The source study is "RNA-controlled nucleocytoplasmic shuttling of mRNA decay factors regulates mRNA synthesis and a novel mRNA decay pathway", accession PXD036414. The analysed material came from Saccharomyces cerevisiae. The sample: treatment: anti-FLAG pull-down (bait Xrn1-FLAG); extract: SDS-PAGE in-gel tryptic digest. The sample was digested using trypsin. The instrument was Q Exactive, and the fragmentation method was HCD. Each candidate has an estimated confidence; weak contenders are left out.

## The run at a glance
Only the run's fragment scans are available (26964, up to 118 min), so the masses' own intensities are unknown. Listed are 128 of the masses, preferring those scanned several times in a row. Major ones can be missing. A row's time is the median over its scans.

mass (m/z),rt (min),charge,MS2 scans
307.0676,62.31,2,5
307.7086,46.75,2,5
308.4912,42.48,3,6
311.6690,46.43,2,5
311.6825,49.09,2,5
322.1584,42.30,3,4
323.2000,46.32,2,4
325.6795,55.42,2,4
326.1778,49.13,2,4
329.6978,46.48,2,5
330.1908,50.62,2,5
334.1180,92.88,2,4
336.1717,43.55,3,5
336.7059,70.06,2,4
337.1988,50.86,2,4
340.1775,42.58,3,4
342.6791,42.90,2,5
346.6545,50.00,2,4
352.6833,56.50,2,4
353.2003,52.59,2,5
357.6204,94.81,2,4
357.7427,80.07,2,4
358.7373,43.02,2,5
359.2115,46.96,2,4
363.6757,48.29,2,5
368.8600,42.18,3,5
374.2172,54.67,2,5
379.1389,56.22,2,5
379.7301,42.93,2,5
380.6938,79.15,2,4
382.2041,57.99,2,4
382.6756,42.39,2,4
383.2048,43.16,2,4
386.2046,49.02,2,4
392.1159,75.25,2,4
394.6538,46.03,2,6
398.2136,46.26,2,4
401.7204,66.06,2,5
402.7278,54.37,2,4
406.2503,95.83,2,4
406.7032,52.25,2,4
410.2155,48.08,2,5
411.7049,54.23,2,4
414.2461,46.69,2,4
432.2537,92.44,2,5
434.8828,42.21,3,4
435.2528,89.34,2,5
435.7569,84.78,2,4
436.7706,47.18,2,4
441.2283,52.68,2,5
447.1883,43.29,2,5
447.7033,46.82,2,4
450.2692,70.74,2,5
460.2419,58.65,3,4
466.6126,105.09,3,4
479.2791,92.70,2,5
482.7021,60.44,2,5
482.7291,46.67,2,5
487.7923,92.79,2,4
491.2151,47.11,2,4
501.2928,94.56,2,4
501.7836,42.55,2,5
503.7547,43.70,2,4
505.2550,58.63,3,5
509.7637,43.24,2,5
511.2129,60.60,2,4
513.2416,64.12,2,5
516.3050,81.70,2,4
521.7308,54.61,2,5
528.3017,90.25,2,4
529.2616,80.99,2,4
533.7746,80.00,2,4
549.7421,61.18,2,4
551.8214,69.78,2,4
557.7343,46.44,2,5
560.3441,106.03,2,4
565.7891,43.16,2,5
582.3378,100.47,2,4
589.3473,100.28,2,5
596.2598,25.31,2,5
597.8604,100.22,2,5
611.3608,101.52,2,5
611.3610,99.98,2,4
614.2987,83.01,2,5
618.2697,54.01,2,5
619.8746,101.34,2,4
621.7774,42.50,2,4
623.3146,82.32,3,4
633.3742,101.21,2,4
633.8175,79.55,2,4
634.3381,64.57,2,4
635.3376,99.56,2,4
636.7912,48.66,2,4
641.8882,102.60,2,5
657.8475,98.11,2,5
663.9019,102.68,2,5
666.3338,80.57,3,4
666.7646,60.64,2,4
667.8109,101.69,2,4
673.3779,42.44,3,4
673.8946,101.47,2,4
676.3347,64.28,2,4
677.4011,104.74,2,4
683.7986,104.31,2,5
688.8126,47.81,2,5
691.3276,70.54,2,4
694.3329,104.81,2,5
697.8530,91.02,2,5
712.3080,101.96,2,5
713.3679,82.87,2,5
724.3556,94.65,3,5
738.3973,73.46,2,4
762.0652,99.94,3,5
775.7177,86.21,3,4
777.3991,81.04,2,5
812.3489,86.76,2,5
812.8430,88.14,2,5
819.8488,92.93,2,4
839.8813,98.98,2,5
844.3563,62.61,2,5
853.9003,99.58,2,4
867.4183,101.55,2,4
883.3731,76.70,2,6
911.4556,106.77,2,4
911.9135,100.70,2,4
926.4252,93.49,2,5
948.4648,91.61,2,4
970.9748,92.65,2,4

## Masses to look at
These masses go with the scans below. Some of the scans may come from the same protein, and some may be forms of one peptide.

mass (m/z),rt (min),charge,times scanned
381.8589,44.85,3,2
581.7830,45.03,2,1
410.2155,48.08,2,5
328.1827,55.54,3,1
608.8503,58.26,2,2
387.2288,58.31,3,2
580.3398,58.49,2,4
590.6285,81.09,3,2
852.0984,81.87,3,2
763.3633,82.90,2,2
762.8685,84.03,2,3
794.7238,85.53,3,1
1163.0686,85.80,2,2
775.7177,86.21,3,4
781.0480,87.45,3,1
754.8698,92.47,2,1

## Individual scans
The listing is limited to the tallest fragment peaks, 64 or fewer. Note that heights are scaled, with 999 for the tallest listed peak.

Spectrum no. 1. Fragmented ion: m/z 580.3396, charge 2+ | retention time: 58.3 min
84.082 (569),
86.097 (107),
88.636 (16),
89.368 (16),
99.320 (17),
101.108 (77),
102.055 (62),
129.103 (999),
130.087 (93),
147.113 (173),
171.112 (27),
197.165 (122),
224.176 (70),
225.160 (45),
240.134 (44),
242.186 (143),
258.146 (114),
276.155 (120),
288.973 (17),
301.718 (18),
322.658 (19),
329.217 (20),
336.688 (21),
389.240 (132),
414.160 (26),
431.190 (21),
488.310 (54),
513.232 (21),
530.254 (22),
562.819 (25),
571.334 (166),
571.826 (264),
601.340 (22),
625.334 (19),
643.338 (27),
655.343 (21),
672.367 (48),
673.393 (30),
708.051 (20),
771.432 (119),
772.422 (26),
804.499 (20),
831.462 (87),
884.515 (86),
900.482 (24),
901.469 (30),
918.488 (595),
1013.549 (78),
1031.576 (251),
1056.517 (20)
Assigned peaks: 147.11 (y1), 276.16 (y2), 389.24 (y3), 488.31 (y4), 673.39 (y6), 831.46 (y8), 918.49 (y9), 1031.58 (y10), 242.19 (b2), 329.22 (b3), 601.34 (b6), 672.37 (b7), 336.69 (b7^2), 771.43 (b8), 884.52 (b9), 1013.55 (b10), 129.10 (y1-H2O), 130.09 (y1-NH3), 258.15 (y2-H2O), 900.48 (y9-H2O), 901.47 (y9-NH3), 224.18 (b2-H2O), 225.16 (b2-NH3), 655.34 (b7-NH3), 101.11 (a1), 571.33 (parent-H2O^2), 571.83 (parent-NH3^2), 171.11 (int(AV)), 84.08 (imm K-NH3), 86.10 (imm L/I), 102.06 (imm E)
Possible identities:
1) KLSGTNAVLEK	very strong
From: RNA polymerase-associated protein RTF1 (RTF1, P53064)

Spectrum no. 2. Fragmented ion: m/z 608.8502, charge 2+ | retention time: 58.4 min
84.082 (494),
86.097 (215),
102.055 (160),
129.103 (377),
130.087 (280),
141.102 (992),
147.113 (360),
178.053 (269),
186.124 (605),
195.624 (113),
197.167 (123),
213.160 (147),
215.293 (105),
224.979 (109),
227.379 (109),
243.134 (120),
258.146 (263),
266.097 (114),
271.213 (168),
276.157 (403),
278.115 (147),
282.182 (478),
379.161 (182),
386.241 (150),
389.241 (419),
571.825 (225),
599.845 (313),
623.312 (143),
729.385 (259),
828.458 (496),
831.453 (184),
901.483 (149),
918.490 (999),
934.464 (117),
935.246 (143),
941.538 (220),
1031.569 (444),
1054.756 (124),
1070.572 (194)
Against scan 1, this peptide measures about 57.02 Da heavier. Shared peaks include scan 1's y1, y2, y3, y8, y9 and y10. Moved by the same mass: that scan's b3 to 386.24, b7 to 729.39, b8 to 828.46, b9 to 941.54, b10 to 1070.57.
Assigned peaks: 147.11 (y1), 276.16 (y2), 389.24 (y3), 831.45 (y8), 918.49 (y9), 1031.57 (y10), 386.24 (b3), 729.39 (b7), 828.46 (b8), 941.54 (b9), 1070.57 (b10), 129.10 (y1-H2O), 130.09 (y1-NH3), 258.15 (y2-H2O), 282.18 (b2-NH3), 271.21 (a2), 599.85 (parent-H2O^2), 213.16 (int(VL)), 243.13 (int(LE)), 84.08 (imm K-NH3), 86.10 (imm L/I), 102.06 (imm E)
Possible identities:
1) K(+57.02)LSGTNAVLEK	moderate
2) (+57.02)-KLSGTNAVLEK	very weak
Positional isomers that this scan does not fully resolve.
From: RNA polymerase-associated protein RTF1 (RTF1, P53064)

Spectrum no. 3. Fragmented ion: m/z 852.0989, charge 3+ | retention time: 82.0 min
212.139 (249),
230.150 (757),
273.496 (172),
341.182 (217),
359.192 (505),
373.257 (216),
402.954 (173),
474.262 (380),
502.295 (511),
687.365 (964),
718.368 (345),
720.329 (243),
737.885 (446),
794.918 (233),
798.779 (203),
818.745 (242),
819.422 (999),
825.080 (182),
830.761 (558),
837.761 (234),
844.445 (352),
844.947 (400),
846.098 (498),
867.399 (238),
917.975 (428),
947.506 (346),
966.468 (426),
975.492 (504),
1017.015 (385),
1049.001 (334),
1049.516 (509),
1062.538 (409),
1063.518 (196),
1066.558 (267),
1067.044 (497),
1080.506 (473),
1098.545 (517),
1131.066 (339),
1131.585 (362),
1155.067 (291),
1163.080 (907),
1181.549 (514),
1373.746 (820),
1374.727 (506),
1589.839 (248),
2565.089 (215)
Assigned peaks: 373.26 (y3), 502.30 (y4), 718.37 (y6), 819.42 (y7), 947.51 (y8), 474.26 (y8^2), 1062.54 (y9), 1373.75 (y12), 687.37 (y12^2), 737.89 (y13^2), 794.92 (y14^2), 844.45 (y15^2), 917.98 (y16^2), 975.49 (y17^2), 1049.00 (y18^2), 1098.55 (y19^2), 1163.08 (y20^2), 230.15 (b2), 359.19 (b3), 720.33 (b6), 867.40 (b7), 966.47 (b8), 1080.51 (b9), 1181.55 (b10), 1017.02 (y18-CH4SO^2), 1131.07 (y20-CH4SO^2), 212.14 (b2-H2O), 341.18 (b3-H2O), 830.76 (parent-CH4SO^3), 846.10 (parent-H2O^3), 844.95 (y15^2 isotope)
Possible identities:
1) TKEVM(+15.99)DFVNTPLTDKTTDEVVR	very strong
From: RNA polymerase-associated protein RTF1 (RTF1, P53064)

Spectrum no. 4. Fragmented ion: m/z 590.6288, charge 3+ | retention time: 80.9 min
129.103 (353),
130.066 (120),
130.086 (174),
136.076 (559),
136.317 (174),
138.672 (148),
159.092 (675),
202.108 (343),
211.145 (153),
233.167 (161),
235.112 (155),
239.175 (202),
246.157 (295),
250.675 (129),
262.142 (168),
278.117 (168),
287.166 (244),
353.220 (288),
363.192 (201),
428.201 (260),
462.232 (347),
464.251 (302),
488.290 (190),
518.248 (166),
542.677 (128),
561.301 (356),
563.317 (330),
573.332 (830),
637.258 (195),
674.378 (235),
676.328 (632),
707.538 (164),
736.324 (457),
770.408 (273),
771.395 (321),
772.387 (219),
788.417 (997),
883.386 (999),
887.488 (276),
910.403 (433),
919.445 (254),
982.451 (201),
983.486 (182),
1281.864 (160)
Assigned peaks: 262.14 (y2), 363.19 (y3), 573.33 (y5), 287.17 (y5^2), 674.38 (y6), 788.42 (y7), 887.49 (y8), 736.32 (b6), 883.39 (b7), 982.45 (b8), 129.10 (y1-H2O), 130.09 (y1-NH3), 770.41 (y7-H2O), 771.40 (y7-NH3)
Possible identities:
1) TKEVM(+31.99)DFVNTPLTDK	strong
From: RNA polymerase-associated protein RTF1 (RTF1, P53064)

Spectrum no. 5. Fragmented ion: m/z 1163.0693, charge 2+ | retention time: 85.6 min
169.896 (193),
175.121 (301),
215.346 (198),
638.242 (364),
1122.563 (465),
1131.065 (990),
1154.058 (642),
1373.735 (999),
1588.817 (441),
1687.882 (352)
Assigned peaks: 175.12 (y1), 1373.74 (y12), 1588.82 (y14), 1687.88 (y15), 638.24 (b5), 1131.07 (parent-CH4SO^2), 1154.06 (parent-H2O^2)
Possible identities:
1) EVM(+15.99)DFVNTPLTDKTTDEVVR	weak
From: RNA polymerase-associated protein RTF1 (RTF1, P53064), if the peptide is right

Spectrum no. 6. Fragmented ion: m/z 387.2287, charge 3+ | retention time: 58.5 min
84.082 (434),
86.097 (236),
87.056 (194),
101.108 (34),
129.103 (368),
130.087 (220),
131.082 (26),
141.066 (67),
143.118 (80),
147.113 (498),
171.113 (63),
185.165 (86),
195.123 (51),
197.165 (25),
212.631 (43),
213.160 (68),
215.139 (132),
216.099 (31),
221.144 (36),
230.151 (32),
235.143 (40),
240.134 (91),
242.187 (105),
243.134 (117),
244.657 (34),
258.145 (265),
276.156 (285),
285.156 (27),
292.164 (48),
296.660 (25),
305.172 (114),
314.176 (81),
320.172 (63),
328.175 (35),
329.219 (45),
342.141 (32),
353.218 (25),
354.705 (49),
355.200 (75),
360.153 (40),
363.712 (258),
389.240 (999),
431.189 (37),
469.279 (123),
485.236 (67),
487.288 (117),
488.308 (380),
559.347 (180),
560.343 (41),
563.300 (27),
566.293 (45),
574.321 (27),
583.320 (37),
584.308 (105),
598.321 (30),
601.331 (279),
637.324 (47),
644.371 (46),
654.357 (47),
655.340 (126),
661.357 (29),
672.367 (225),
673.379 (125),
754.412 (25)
The same neutral mass as scan 1, in a different charge state and at about the same time. Shared peaks include scan 1's b2, b3, b6, b7, y1, y2, y3 and y4.
Assigned peaks: 147.11 (y1), 276.16 (y2), 389.24 (y3), 195.12 (y3^2), 488.31 (y4), 244.66 (y4^2), 559.35 (y5), 242.19 (b2), 329.22 (b3), 487.29 (b5), 601.33 (b6), 672.37 (b7), 129.10 (y1-H2O), 130.09 (y1-NH3), 258.15 (y2-H2O), 469.28 (b5-H2O), 235.14 (b5-H2O^2), 583.32 (b6-H2O), 584.31 (b6-NH3), 292.16 (b6-H2O^2), 654.36 (b7-H2O), 655.34 (b7-NH3), 328.18 (b7-NH3^2), 754.41 (b8-NH3), 101.11 (a1), 644.37 (a7), 143.12 (int(AV-CO)), 171.11 (int(AV)), 185.17 (int(VL-CO)), 213.16 (int(VL)), 215.14 (int(LE-CO)), 216.10 (int(TN)), 243.13 (int(LE)), 285.16 (int(NAV)), 360.15 (int(SGTN)), 84.08 (imm K-NH3), 86.10 (imm L/I), 87.06 (imm N)
Possible identities:
1) KLSGTNAVLEK	very strong
From: RNA polymerase-associated protein RTF1 (RTF1, P53064)

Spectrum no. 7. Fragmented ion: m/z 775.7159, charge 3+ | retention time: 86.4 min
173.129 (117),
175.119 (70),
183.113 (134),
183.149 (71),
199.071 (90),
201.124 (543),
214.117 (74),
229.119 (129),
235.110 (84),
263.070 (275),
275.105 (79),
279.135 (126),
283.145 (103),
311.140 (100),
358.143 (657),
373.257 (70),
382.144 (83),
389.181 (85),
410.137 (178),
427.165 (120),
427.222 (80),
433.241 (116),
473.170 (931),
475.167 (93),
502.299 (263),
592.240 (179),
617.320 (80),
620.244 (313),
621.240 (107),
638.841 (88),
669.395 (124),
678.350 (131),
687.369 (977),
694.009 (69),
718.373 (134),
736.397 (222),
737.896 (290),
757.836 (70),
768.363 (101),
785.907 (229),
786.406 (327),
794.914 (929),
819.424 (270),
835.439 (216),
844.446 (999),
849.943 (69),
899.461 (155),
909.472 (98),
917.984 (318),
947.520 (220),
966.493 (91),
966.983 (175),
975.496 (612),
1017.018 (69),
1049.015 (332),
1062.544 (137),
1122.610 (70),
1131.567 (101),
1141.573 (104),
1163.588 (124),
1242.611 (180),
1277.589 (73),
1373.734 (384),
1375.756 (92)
Compared with scan 3, this peptide measures about 229.15 Da lighter. The peaks in common include scan 3's y12, y12^2, y13^2, y14^2, y15^2, y16^2, y17^2 and y18^2.
Assigned peaks: 175.12 (y1), 373.26 (y3), 502.30 (y4), 617.32 (y5), 718.37 (y6), 819.42 (y7), 947.52 (y8), 1062.54 (y9), 1163.59 (y10), 638.84 (y11^2), 1373.73 (y12), 687.37 (y12^2), 737.90 (y13^2), 794.91 (y14^2), 844.45 (y15^2), 917.98 (y16^2), 975.50 (y17^2), 1049.02 (y18^2), 229.12 (b2), 785.91 (y14-H2O^2), 786.41 (y14-NH3^2), 835.44 (y15-H2O^2), 909.47 (y16-NH3^2), 966.49 (y17-H2O^2), 966.98 (y17-NH3^2), 1017.02 (y18-CH4SO^2), 358.14 (b3-H2O), 473.17 (b4-H2O), 620.24 (b5-H2O), 201.12 (a2), 214.12 (int(VN)), 263.07 (int(M(+15.99)D)), 410.14 (int(M(+15.99)DF)), 427.22 (int(PLTD))
Possible identities:
1) EVM(+15.99)DFVNTPLTDKTTDEVVR	very strong
From: RNA polymerase-associated protein RTF1 (RTF1, P53064)

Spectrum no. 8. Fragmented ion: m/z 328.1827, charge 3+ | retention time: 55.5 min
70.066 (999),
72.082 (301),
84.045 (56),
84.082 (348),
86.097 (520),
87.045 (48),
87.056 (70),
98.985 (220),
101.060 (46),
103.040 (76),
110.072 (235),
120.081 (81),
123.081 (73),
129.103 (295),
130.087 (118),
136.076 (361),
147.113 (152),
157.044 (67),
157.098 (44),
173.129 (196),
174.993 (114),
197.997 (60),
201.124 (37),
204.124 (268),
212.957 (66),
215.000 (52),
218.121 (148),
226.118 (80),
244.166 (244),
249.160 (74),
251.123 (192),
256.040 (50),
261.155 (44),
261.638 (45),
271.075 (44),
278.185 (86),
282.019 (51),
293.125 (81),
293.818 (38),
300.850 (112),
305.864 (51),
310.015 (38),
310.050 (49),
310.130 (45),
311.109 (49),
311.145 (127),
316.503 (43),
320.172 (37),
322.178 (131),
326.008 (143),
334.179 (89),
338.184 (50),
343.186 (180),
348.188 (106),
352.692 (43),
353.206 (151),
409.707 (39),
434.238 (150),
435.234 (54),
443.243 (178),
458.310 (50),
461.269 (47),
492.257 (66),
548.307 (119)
Assigned peaks: 147.11 (y1), 261.16 (y2), 348.19 (y3), 461.27 (y4), 548.31 (y5), 343.19 (y6^2), 443.24 (y8^2), 435.23 (b4), 218.12 (b4^2), 261.64 (b5^2), 129.10 (y1-H2O), 130.09 (y1-NH3), 334.18 (y6-H2O^2), 434.24 (y8-H2O^2), 352.69 (b7-H2O^2), 409.71 (b8-H2O^2), 157.10 (a2), 322.18 (parent-H2O^3), 173.13 (int(SL-CO)), 201.12 (int(SL)), 320.17 (int(SLH-H2O)), 338.18 (int(SLH)), 70.07 (imm P), 84.08 (imm K-NH3), 86.10 (imm L/I), 87.06 (imm N), 110.07 (imm H)
Possible identities:
1) PSLHSLSNK	very strong
From: RNA polymerase-associated protein RTF1 (RTF1, P53064)

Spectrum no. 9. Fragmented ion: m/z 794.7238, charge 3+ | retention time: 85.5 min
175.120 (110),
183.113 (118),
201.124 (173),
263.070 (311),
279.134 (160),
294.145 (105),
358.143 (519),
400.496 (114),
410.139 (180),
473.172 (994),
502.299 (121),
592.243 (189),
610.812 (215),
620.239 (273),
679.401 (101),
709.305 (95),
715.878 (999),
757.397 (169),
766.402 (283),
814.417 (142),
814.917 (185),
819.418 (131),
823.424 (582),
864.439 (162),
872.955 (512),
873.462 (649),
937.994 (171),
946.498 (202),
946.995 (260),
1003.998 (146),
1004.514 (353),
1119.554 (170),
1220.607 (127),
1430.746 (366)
Assigned peaks: 175.12 (y1), 502.30 (y4), 819.42 (y7), 1119.55 (y9), 1220.61 (y10), 610.81 (y10^2), 1430.75 (y12), 715.88 (y12^2), 766.40 (y13^2), 823.42 (y14^2), 872.96 (y15^2), 946.50 (y16^2), 1004.00 (y17^2), 757.40 (y13-H2O^2), 814.42 (y14-H2O^2), 814.92 (y14-NH3^2), 864.44 (y15-NH3^2), 937.99 (y16-NH3^2), 358.14 (b3-H2O), 473.17 (b4-H2O), 620.24 (b5-H2O), 201.12 (a2), 263.07 (int(M(+15.99)D)), 410.14 (int(M(+15.99)DF)), 873.46 (y15^2 isotope), 947.00 (y16^2 isotope)
Possible identities:
1) EVM(+15.99)DFVNTPLTDK(+57.02)TTDEVVR	weak
2) EVM(+15.99)DFVNTPLTD(+57.02)KTTDEVVR	very weak
Positional isomers that this scan does not fully resolve.
From: RNA polymerase-associated protein RTF1 (RTF1, P53064), if the peptide is right

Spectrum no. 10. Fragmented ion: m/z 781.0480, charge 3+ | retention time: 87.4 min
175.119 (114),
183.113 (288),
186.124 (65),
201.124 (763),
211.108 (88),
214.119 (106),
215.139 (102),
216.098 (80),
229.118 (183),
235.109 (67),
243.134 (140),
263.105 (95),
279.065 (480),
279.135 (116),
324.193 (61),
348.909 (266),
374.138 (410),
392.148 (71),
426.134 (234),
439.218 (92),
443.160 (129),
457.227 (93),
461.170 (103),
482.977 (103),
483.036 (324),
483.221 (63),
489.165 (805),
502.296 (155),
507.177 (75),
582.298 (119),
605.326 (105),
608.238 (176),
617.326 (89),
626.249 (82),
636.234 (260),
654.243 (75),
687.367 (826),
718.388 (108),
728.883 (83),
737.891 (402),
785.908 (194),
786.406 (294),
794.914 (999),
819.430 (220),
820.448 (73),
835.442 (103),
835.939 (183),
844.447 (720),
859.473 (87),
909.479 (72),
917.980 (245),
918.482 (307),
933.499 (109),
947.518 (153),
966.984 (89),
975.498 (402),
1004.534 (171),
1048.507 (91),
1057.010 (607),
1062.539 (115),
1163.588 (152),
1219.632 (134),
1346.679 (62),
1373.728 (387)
Against scan 7, this peptide measures about 16.00 Da heavier. The peaks in common include scan 7's y10, y12, y12^2, y13^2, y14^2, y15^2, y16^2 and y17^2. Moved by the same mass, divided by the ion's charge: scan 7's y18^2 to 1057.01.
Assigned peaks: 175.12 (y1), 502.30 (y4), 617.33 (y5), 947.52 (y8), 1062.54 (y9), 1163.59 (y10), 582.30 (y10^2), 1373.73 (y12), 687.37 (y12^2), 737.89 (y13^2), 794.91 (y14^2), 844.45 (y15^2), 917.98 (y16^2), 975.50 (y17^2), 1057.01 (y18^2), 229.12 (b2), 392.15 (b3), 507.18 (b4), 654.24 (b5), 728.88 (y13-H2O^2), 785.91 (y14-H2O^2), 786.41 (y14-NH3^2), 835.44 (y15-H2O^2), 835.94 (y15-NH3^2), 966.98 (y17-NH3^2), 211.11 (b2-H2O), 374.14 (b3-H2O), 489.17 (b4-H2O), 636.23 (b5-H2O), 201.12 (a2), 626.25 (a5), 186.12 (int(VN-CO)), 214.12 (int(VN)), 215.14 (int(LT)), 216.10 (int(NT)), 235.11 (int(VM(+31.99)-CO)), 263.11 (int(VM(+31.99))), 279.07 (int(M(+31.99)D)), 426.13 (int(M(+31.99)DF)), 918.48 (y16^2 isotope)
Possible identities:
1) EVM(+31.99)DFVNTPLTDKTTDEVVR	strong
From: RNA polymerase-associated protein RTF1 (RTF1, P53064)

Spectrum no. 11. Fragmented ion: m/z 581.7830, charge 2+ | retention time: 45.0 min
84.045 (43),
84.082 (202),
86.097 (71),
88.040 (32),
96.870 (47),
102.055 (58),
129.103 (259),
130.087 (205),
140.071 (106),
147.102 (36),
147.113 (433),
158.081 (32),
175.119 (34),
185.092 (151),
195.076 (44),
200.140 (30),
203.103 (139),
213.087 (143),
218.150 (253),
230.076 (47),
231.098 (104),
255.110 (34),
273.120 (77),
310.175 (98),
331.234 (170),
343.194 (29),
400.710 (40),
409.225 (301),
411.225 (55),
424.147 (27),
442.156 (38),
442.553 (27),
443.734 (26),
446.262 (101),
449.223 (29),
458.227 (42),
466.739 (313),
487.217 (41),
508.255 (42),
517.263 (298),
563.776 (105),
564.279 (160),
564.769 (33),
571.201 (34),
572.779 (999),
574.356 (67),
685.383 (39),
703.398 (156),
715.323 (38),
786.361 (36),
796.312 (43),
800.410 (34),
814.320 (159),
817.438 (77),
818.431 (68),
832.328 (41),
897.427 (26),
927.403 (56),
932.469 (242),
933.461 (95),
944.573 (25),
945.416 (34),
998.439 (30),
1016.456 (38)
Assigned peaks: 147.11 (y1), 218.15 (y2), 331.23 (y3), 446.26 (y4), 574.36 (y5), 703.40 (y6), 817.44 (y7), 409.23 (y7^2), 932.47 (y8), 466.74 (y8^2), 517.26 (y9^2), 231.10 (b2), 832.33 (b7), 945.42 (b8), 1016.46 (b9), 129.10 (y1-H2O), 130.09 (y1-NH3), 200.14 (y2-H2O), 685.38 (y6-H2O), 343.19 (y6-H2O^2), 800.41 (y7-NH3), 400.71 (y7-NH3^2), 458.23 (y8-NH3^2), 508.26 (y9-H2O^2), 213.09 (b2-H2O), 442.16 (b4-H2O), 571.20 (b5-H2O), 814.32 (b7-H2O), 927.40 (b8-H2O), 998.44 (b9-H2O), 102.06 (a1), 203.10 (a2), 572.78 (parent-H2O^2), 230.08 (int(N(+0.98)N)), 487.22 (int(N(+0.98)NEK)), 84.05 (imm E-H2O), 84.08 (imm K-NH3), 86.10 (imm L/I), 88.04 (imm D)
Possible identities:
1) ETN(+0.98)NEKDIAK	moderate
2) ETNN(+0.98)EKDIAK	very weak
Positional isomers that this scan does not fully resolve.
From: RNA polymerase-associated protein RTF1 (RTF1, P53064)

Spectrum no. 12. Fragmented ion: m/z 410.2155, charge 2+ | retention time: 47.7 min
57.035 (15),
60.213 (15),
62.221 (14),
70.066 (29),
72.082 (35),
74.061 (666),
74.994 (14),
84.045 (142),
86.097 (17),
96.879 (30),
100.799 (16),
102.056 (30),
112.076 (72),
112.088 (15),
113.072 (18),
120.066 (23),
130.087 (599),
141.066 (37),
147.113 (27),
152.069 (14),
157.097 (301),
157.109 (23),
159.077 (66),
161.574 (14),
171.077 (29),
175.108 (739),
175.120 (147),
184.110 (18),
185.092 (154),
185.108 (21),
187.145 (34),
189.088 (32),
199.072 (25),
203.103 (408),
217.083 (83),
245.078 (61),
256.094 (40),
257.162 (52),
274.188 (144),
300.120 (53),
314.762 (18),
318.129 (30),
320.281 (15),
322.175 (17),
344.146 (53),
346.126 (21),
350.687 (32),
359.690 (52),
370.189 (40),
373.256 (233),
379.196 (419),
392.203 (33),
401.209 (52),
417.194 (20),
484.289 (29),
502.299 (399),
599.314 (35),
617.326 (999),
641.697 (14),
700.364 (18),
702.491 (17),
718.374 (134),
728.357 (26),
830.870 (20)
Compared with scan 7, the neutral mass is about 1505.71 Da lighter. Recurring here: that scan's y1, y3, y4, y5 and y6.
Assigned peaks: 175.12 (y1), 274.19 (y2), 373.26 (y3), 502.30 (y4), 617.33 (y5), 718.37 (y6), 359.69 (y6^2), 203.10 (b2), 318.13 (b3), 157.11 (y1-H2O), 257.16 (y2-NH3), 484.29 (y4-H2O), 599.31 (y5-H2O), 700.36 (y6-H2O), 350.69 (y6-H2O^2), 185.09 (b2-H2O), 300.12 (b3-H2O), 74.06 (a1), 175.11 (a2), 401.21 (parent-H2O^2), 189.09 (int(TD-CO)), 199.07 (int(TD-H2O)), 217.08 (int(TD)), 245.08 (int(DE)), 344.15 (int(DEV)), 346.13 (int(TDE)), 72.08 (imm V), 84.05 (imm E-H2O), 102.06 (imm E), 112.09 (imm R-NH3)
Possible identities:
1) TTDEVVR	very strong
From: RNA polymerase-associated protein RTF1 (RTF1, P53064)

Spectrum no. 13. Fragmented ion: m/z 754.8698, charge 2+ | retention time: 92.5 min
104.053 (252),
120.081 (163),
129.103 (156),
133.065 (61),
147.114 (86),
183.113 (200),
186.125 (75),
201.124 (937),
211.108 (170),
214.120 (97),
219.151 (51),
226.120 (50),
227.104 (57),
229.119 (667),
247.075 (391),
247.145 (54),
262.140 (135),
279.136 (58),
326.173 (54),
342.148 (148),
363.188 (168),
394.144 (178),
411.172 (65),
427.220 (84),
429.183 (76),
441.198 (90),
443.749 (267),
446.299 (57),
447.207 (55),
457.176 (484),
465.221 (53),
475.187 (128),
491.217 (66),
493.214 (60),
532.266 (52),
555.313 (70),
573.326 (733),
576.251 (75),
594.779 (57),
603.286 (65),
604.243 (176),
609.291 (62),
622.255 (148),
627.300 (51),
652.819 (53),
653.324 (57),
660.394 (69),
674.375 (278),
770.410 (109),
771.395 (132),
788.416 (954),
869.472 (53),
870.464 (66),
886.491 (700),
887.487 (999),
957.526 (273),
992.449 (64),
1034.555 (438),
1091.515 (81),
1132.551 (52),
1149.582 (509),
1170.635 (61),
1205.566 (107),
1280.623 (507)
Compared with scan 4, the neutral mass is about 261.14 Da lighter. Shared peaks include that scan's y2, y3, y5, y6, y7 and y8. Moved by the same mass: scan 4's b6 to 475.19 (b4 here), b7 to 622.26 (b5 here).
Assigned peaks: 147.11 (y1), 262.14 (y2), 363.19 (y3), 573.33 (y5), 674.38 (y6), 788.42 (y7), 887.49 (y8), 1034.56 (y9), 1149.58 (y10), 1280.62 (y11), 229.12 (b2), 475.19 (b4), 622.26 (b5), 129.10 (y1-H2O), 555.31 (y5-H2O), 770.41 (y7-H2O), 771.40 (y7-NH3), 869.47 (y8-H2O), 870.46 (y8-NH3), 1132.55 (y10-NH3), 211.11 (b2-H2O), 342.15 (b3-H2O), 457.18 (b4-H2O), 604.24 (b5-H2O), 201.12 (a2), 186.13 (int(VN-CO)), 214.12 (int(VN)), 219.15 (int(FV-CO)), 247.08 (int(MD)), 247.15 (int(FV)), 394.14 (int(MDF)), 427.22 (int(PLTD)), 493.21 (int(VMDF)), 104.05 (imm M), 120.08 (imm F)
Possible identities:
1) EVMDFVNTPLTDK	very strong
From: RNA polymerase-associated protein RTF1 (RTF1, P53064)

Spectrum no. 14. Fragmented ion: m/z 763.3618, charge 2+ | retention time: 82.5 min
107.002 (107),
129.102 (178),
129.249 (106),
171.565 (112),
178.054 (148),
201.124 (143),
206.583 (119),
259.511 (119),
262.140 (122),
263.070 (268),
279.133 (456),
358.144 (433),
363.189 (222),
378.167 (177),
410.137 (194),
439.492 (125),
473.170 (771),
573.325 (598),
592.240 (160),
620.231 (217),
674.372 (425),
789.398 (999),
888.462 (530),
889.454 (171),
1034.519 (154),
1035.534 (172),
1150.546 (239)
Against scan 13, this peptide measures about 16.98 Da heavier. Shared peaks include scan 13's y2, y3, y5 and y6.
Assigned peaks: 262.14 (y2), 363.19 (y3), 573.33 (y5), 674.37 (y6), 789.40 (y7), 888.46 (y8), 1035.53 (y9), 129.10 (y1-H2O), 358.14 (b3-H2O), 473.17 (b4-H2O), 620.23 (b5-H2O), 201.12 (a2), 263.07 (int(M(+15.99)D)), 410.14 (int(M(+15.99)DF))
Possible identities:
1) EVM(+15.99)DFVN(+0.98)TPLTDK	very strong
From: RNA polymerase-associated protein RTF1 (RTF1, P53064)

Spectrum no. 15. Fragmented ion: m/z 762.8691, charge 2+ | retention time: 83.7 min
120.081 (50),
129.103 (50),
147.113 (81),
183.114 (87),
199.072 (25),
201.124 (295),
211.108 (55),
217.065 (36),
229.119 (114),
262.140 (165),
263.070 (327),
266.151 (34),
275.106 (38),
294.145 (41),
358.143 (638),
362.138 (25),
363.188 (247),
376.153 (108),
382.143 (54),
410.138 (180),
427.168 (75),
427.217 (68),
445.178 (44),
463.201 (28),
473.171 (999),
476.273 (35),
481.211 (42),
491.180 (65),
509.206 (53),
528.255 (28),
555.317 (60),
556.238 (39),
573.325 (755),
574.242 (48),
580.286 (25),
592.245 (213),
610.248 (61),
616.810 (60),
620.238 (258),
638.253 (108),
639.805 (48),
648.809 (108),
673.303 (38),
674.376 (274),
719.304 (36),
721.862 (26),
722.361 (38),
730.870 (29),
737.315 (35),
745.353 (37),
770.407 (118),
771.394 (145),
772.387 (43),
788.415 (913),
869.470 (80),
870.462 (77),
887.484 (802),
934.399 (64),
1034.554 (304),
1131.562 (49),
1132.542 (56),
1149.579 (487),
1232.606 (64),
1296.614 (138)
Against scan 14, the neutral mass is about 0.99 Da lighter. Recurring here: scan 14's y2, y3, y5 and y6. Shifted by that mass: scan 14's y7 to 788.42, y8 to 887.48, y9 to 1034.55.
Assigned peaks: 147.11 (y1), 262.14 (y2), 363.19 (y3), 476.27 (y4), 573.33 (y5), 674.38 (y6), 788.42 (y7), 887.48 (y8), 1034.55 (y9), 1149.58 (y10), 1296.61 (y11), 648.81 (y11^2), 229.12 (b2), 376.15 (b3), 491.18 (b4), 638.25 (b5), 737.32 (b6), 129.10 (y1-H2O), 555.32 (y5-H2O), 770.41 (y7-H2O), 771.39 (y7-NH3), 869.47 (y8-H2O), 870.46 (y8-NH3), 1131.56 (y10-H2O), 1132.54 (y10-NH3), 616.81 (y11-CH4SO^2), 639.81 (y11-H2O^2), 211.11 (b2-H2O), 358.14 (b3-H2O), 473.17 (b4-H2O), 620.24 (b5-H2O), 719.30 (b6-H2O), 934.40 (b8-H2O), 201.12 (a2), 730.87 (parent-CH4SO^2), 263.07 (int(M(+15.99)D)), 362.14 (int(VM(+15.99)D)), 410.14 (int(M(+15.99)DF)), 427.22 (int(PLTD)), 509.21 (int(VM(+15.99)DF)), 120.08 (imm F)
Possible identities:
1) EVM(+15.99)DFVNTPLTDK	very strong
From: RNA polymerase-associated protein RTF1 (RTF1, P53064)

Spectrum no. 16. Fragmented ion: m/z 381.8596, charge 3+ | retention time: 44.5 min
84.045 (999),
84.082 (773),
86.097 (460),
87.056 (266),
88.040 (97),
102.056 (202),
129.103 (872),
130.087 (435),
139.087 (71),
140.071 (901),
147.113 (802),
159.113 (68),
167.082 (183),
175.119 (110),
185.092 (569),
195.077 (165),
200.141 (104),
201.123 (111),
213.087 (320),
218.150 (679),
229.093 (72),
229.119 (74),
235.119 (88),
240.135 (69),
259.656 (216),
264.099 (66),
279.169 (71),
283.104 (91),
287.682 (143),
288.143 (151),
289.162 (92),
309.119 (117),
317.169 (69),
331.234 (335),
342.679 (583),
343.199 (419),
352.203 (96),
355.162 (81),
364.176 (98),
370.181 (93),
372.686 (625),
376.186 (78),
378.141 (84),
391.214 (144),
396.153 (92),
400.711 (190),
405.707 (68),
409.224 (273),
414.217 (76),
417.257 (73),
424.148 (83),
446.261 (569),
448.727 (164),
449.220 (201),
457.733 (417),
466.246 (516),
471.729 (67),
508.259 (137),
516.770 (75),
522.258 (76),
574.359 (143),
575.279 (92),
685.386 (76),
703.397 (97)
Assigned peaks: 147.11 (y1), 218.15 (y2), 331.23 (y3), 446.26 (y4), 574.36 (y5), 287.68 (y5^2), 703.40 (y6), 352.20 (y6^2), 409.22 (y7^2), 466.25 (y8^2), 516.77 (y9^2), 213.09 (b2), 129.10 (y1-H2O), 130.09 (y1-NH3), 200.14 (y2-H2O), 201.12 (y2-NH3), 279.17 (y5-NH3^2), 685.39 (y6-H2O), 343.20 (y6-H2O^2), 400.71 (y7-NH3^2), 457.73 (y8-NH3^2), 508.26 (y9-NH3^2), 195.08 (b2-H2O), 309.12 (b3-H2O), 424.15 (b4-NH3), 84.05 (a1), 185.09 (a2), 376.19 (parent-NH3^3), 229.09 (int(NN)), 229.12 (int(DI)), 84.08 (imm K-NH3), 86.10 (imm L/I), 87.06 (imm N), 88.04 (imm D), 102.06 (imm E)
Possible identities:
1) E(-18.01)TNNEKDIAK	weak
2) ET(-18.01)NNEKDIAK	very weak
Positional isomers that this scan does not fully resolve.
From: RNA polymerase-associated protein RTF1 (RTF1, P53064)

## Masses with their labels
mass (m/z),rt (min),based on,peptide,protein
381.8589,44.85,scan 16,E(-18.01)TNNEKDIAK (site uncertain),RTF1
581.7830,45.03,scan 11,ETN(+0.98)NEKDIAK (site uncertain),RTF1
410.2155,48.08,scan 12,TTDEVVR,RTF1
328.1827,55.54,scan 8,PSLHSLSNK,RTF1
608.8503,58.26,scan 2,K(+57.02)LSGTNAVLEK (site uncertain),RTF1
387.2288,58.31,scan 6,KLSGTNAVLEK,RTF1
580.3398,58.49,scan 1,KLSGTNAVLEK,RTF1
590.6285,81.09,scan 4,TKEVM(+31.99)DFVNTPLTDK,RTF1
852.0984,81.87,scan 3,TKEVM(+15.99)DFVNTPLTDKTTDEVVR,RTF1
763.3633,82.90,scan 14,EVM(+15.99)DFVN(+0.98)TPLTDK,RTF1
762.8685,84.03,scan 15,EVM(+15.99)DFVNTPLTDK,RTF1
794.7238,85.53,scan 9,EVM(+15.99)DFVNTPLTDK(+57.02)TTDEVVR (only a guess),"RTF1, if the peptide is right"
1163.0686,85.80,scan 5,EVM(+15.99)DFVNTPLTDKTTDEVVR (uncertain),"RTF1, if the peptide is right"
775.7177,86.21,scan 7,EVM(+15.99)DFVNTPLTDKTTDEVVR,RTF1
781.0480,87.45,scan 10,EVM(+31.99)DFVNTPLTDKTTDEVVR,RTF1
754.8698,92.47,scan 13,EVMDFVNTPLTDK,RTF1

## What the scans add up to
- Scans 1, 2, 3, 4, 6, 7, 8, 10, 11, 12, 13, 14, 15 and 16: 8 peptides of RNA polymerase-associated protein RTF1 (RTF1, P53064). These scans cover residues 353-383, 391-401 and 413-422 of its 558 residues. Scans 5 and 9 may belong here too.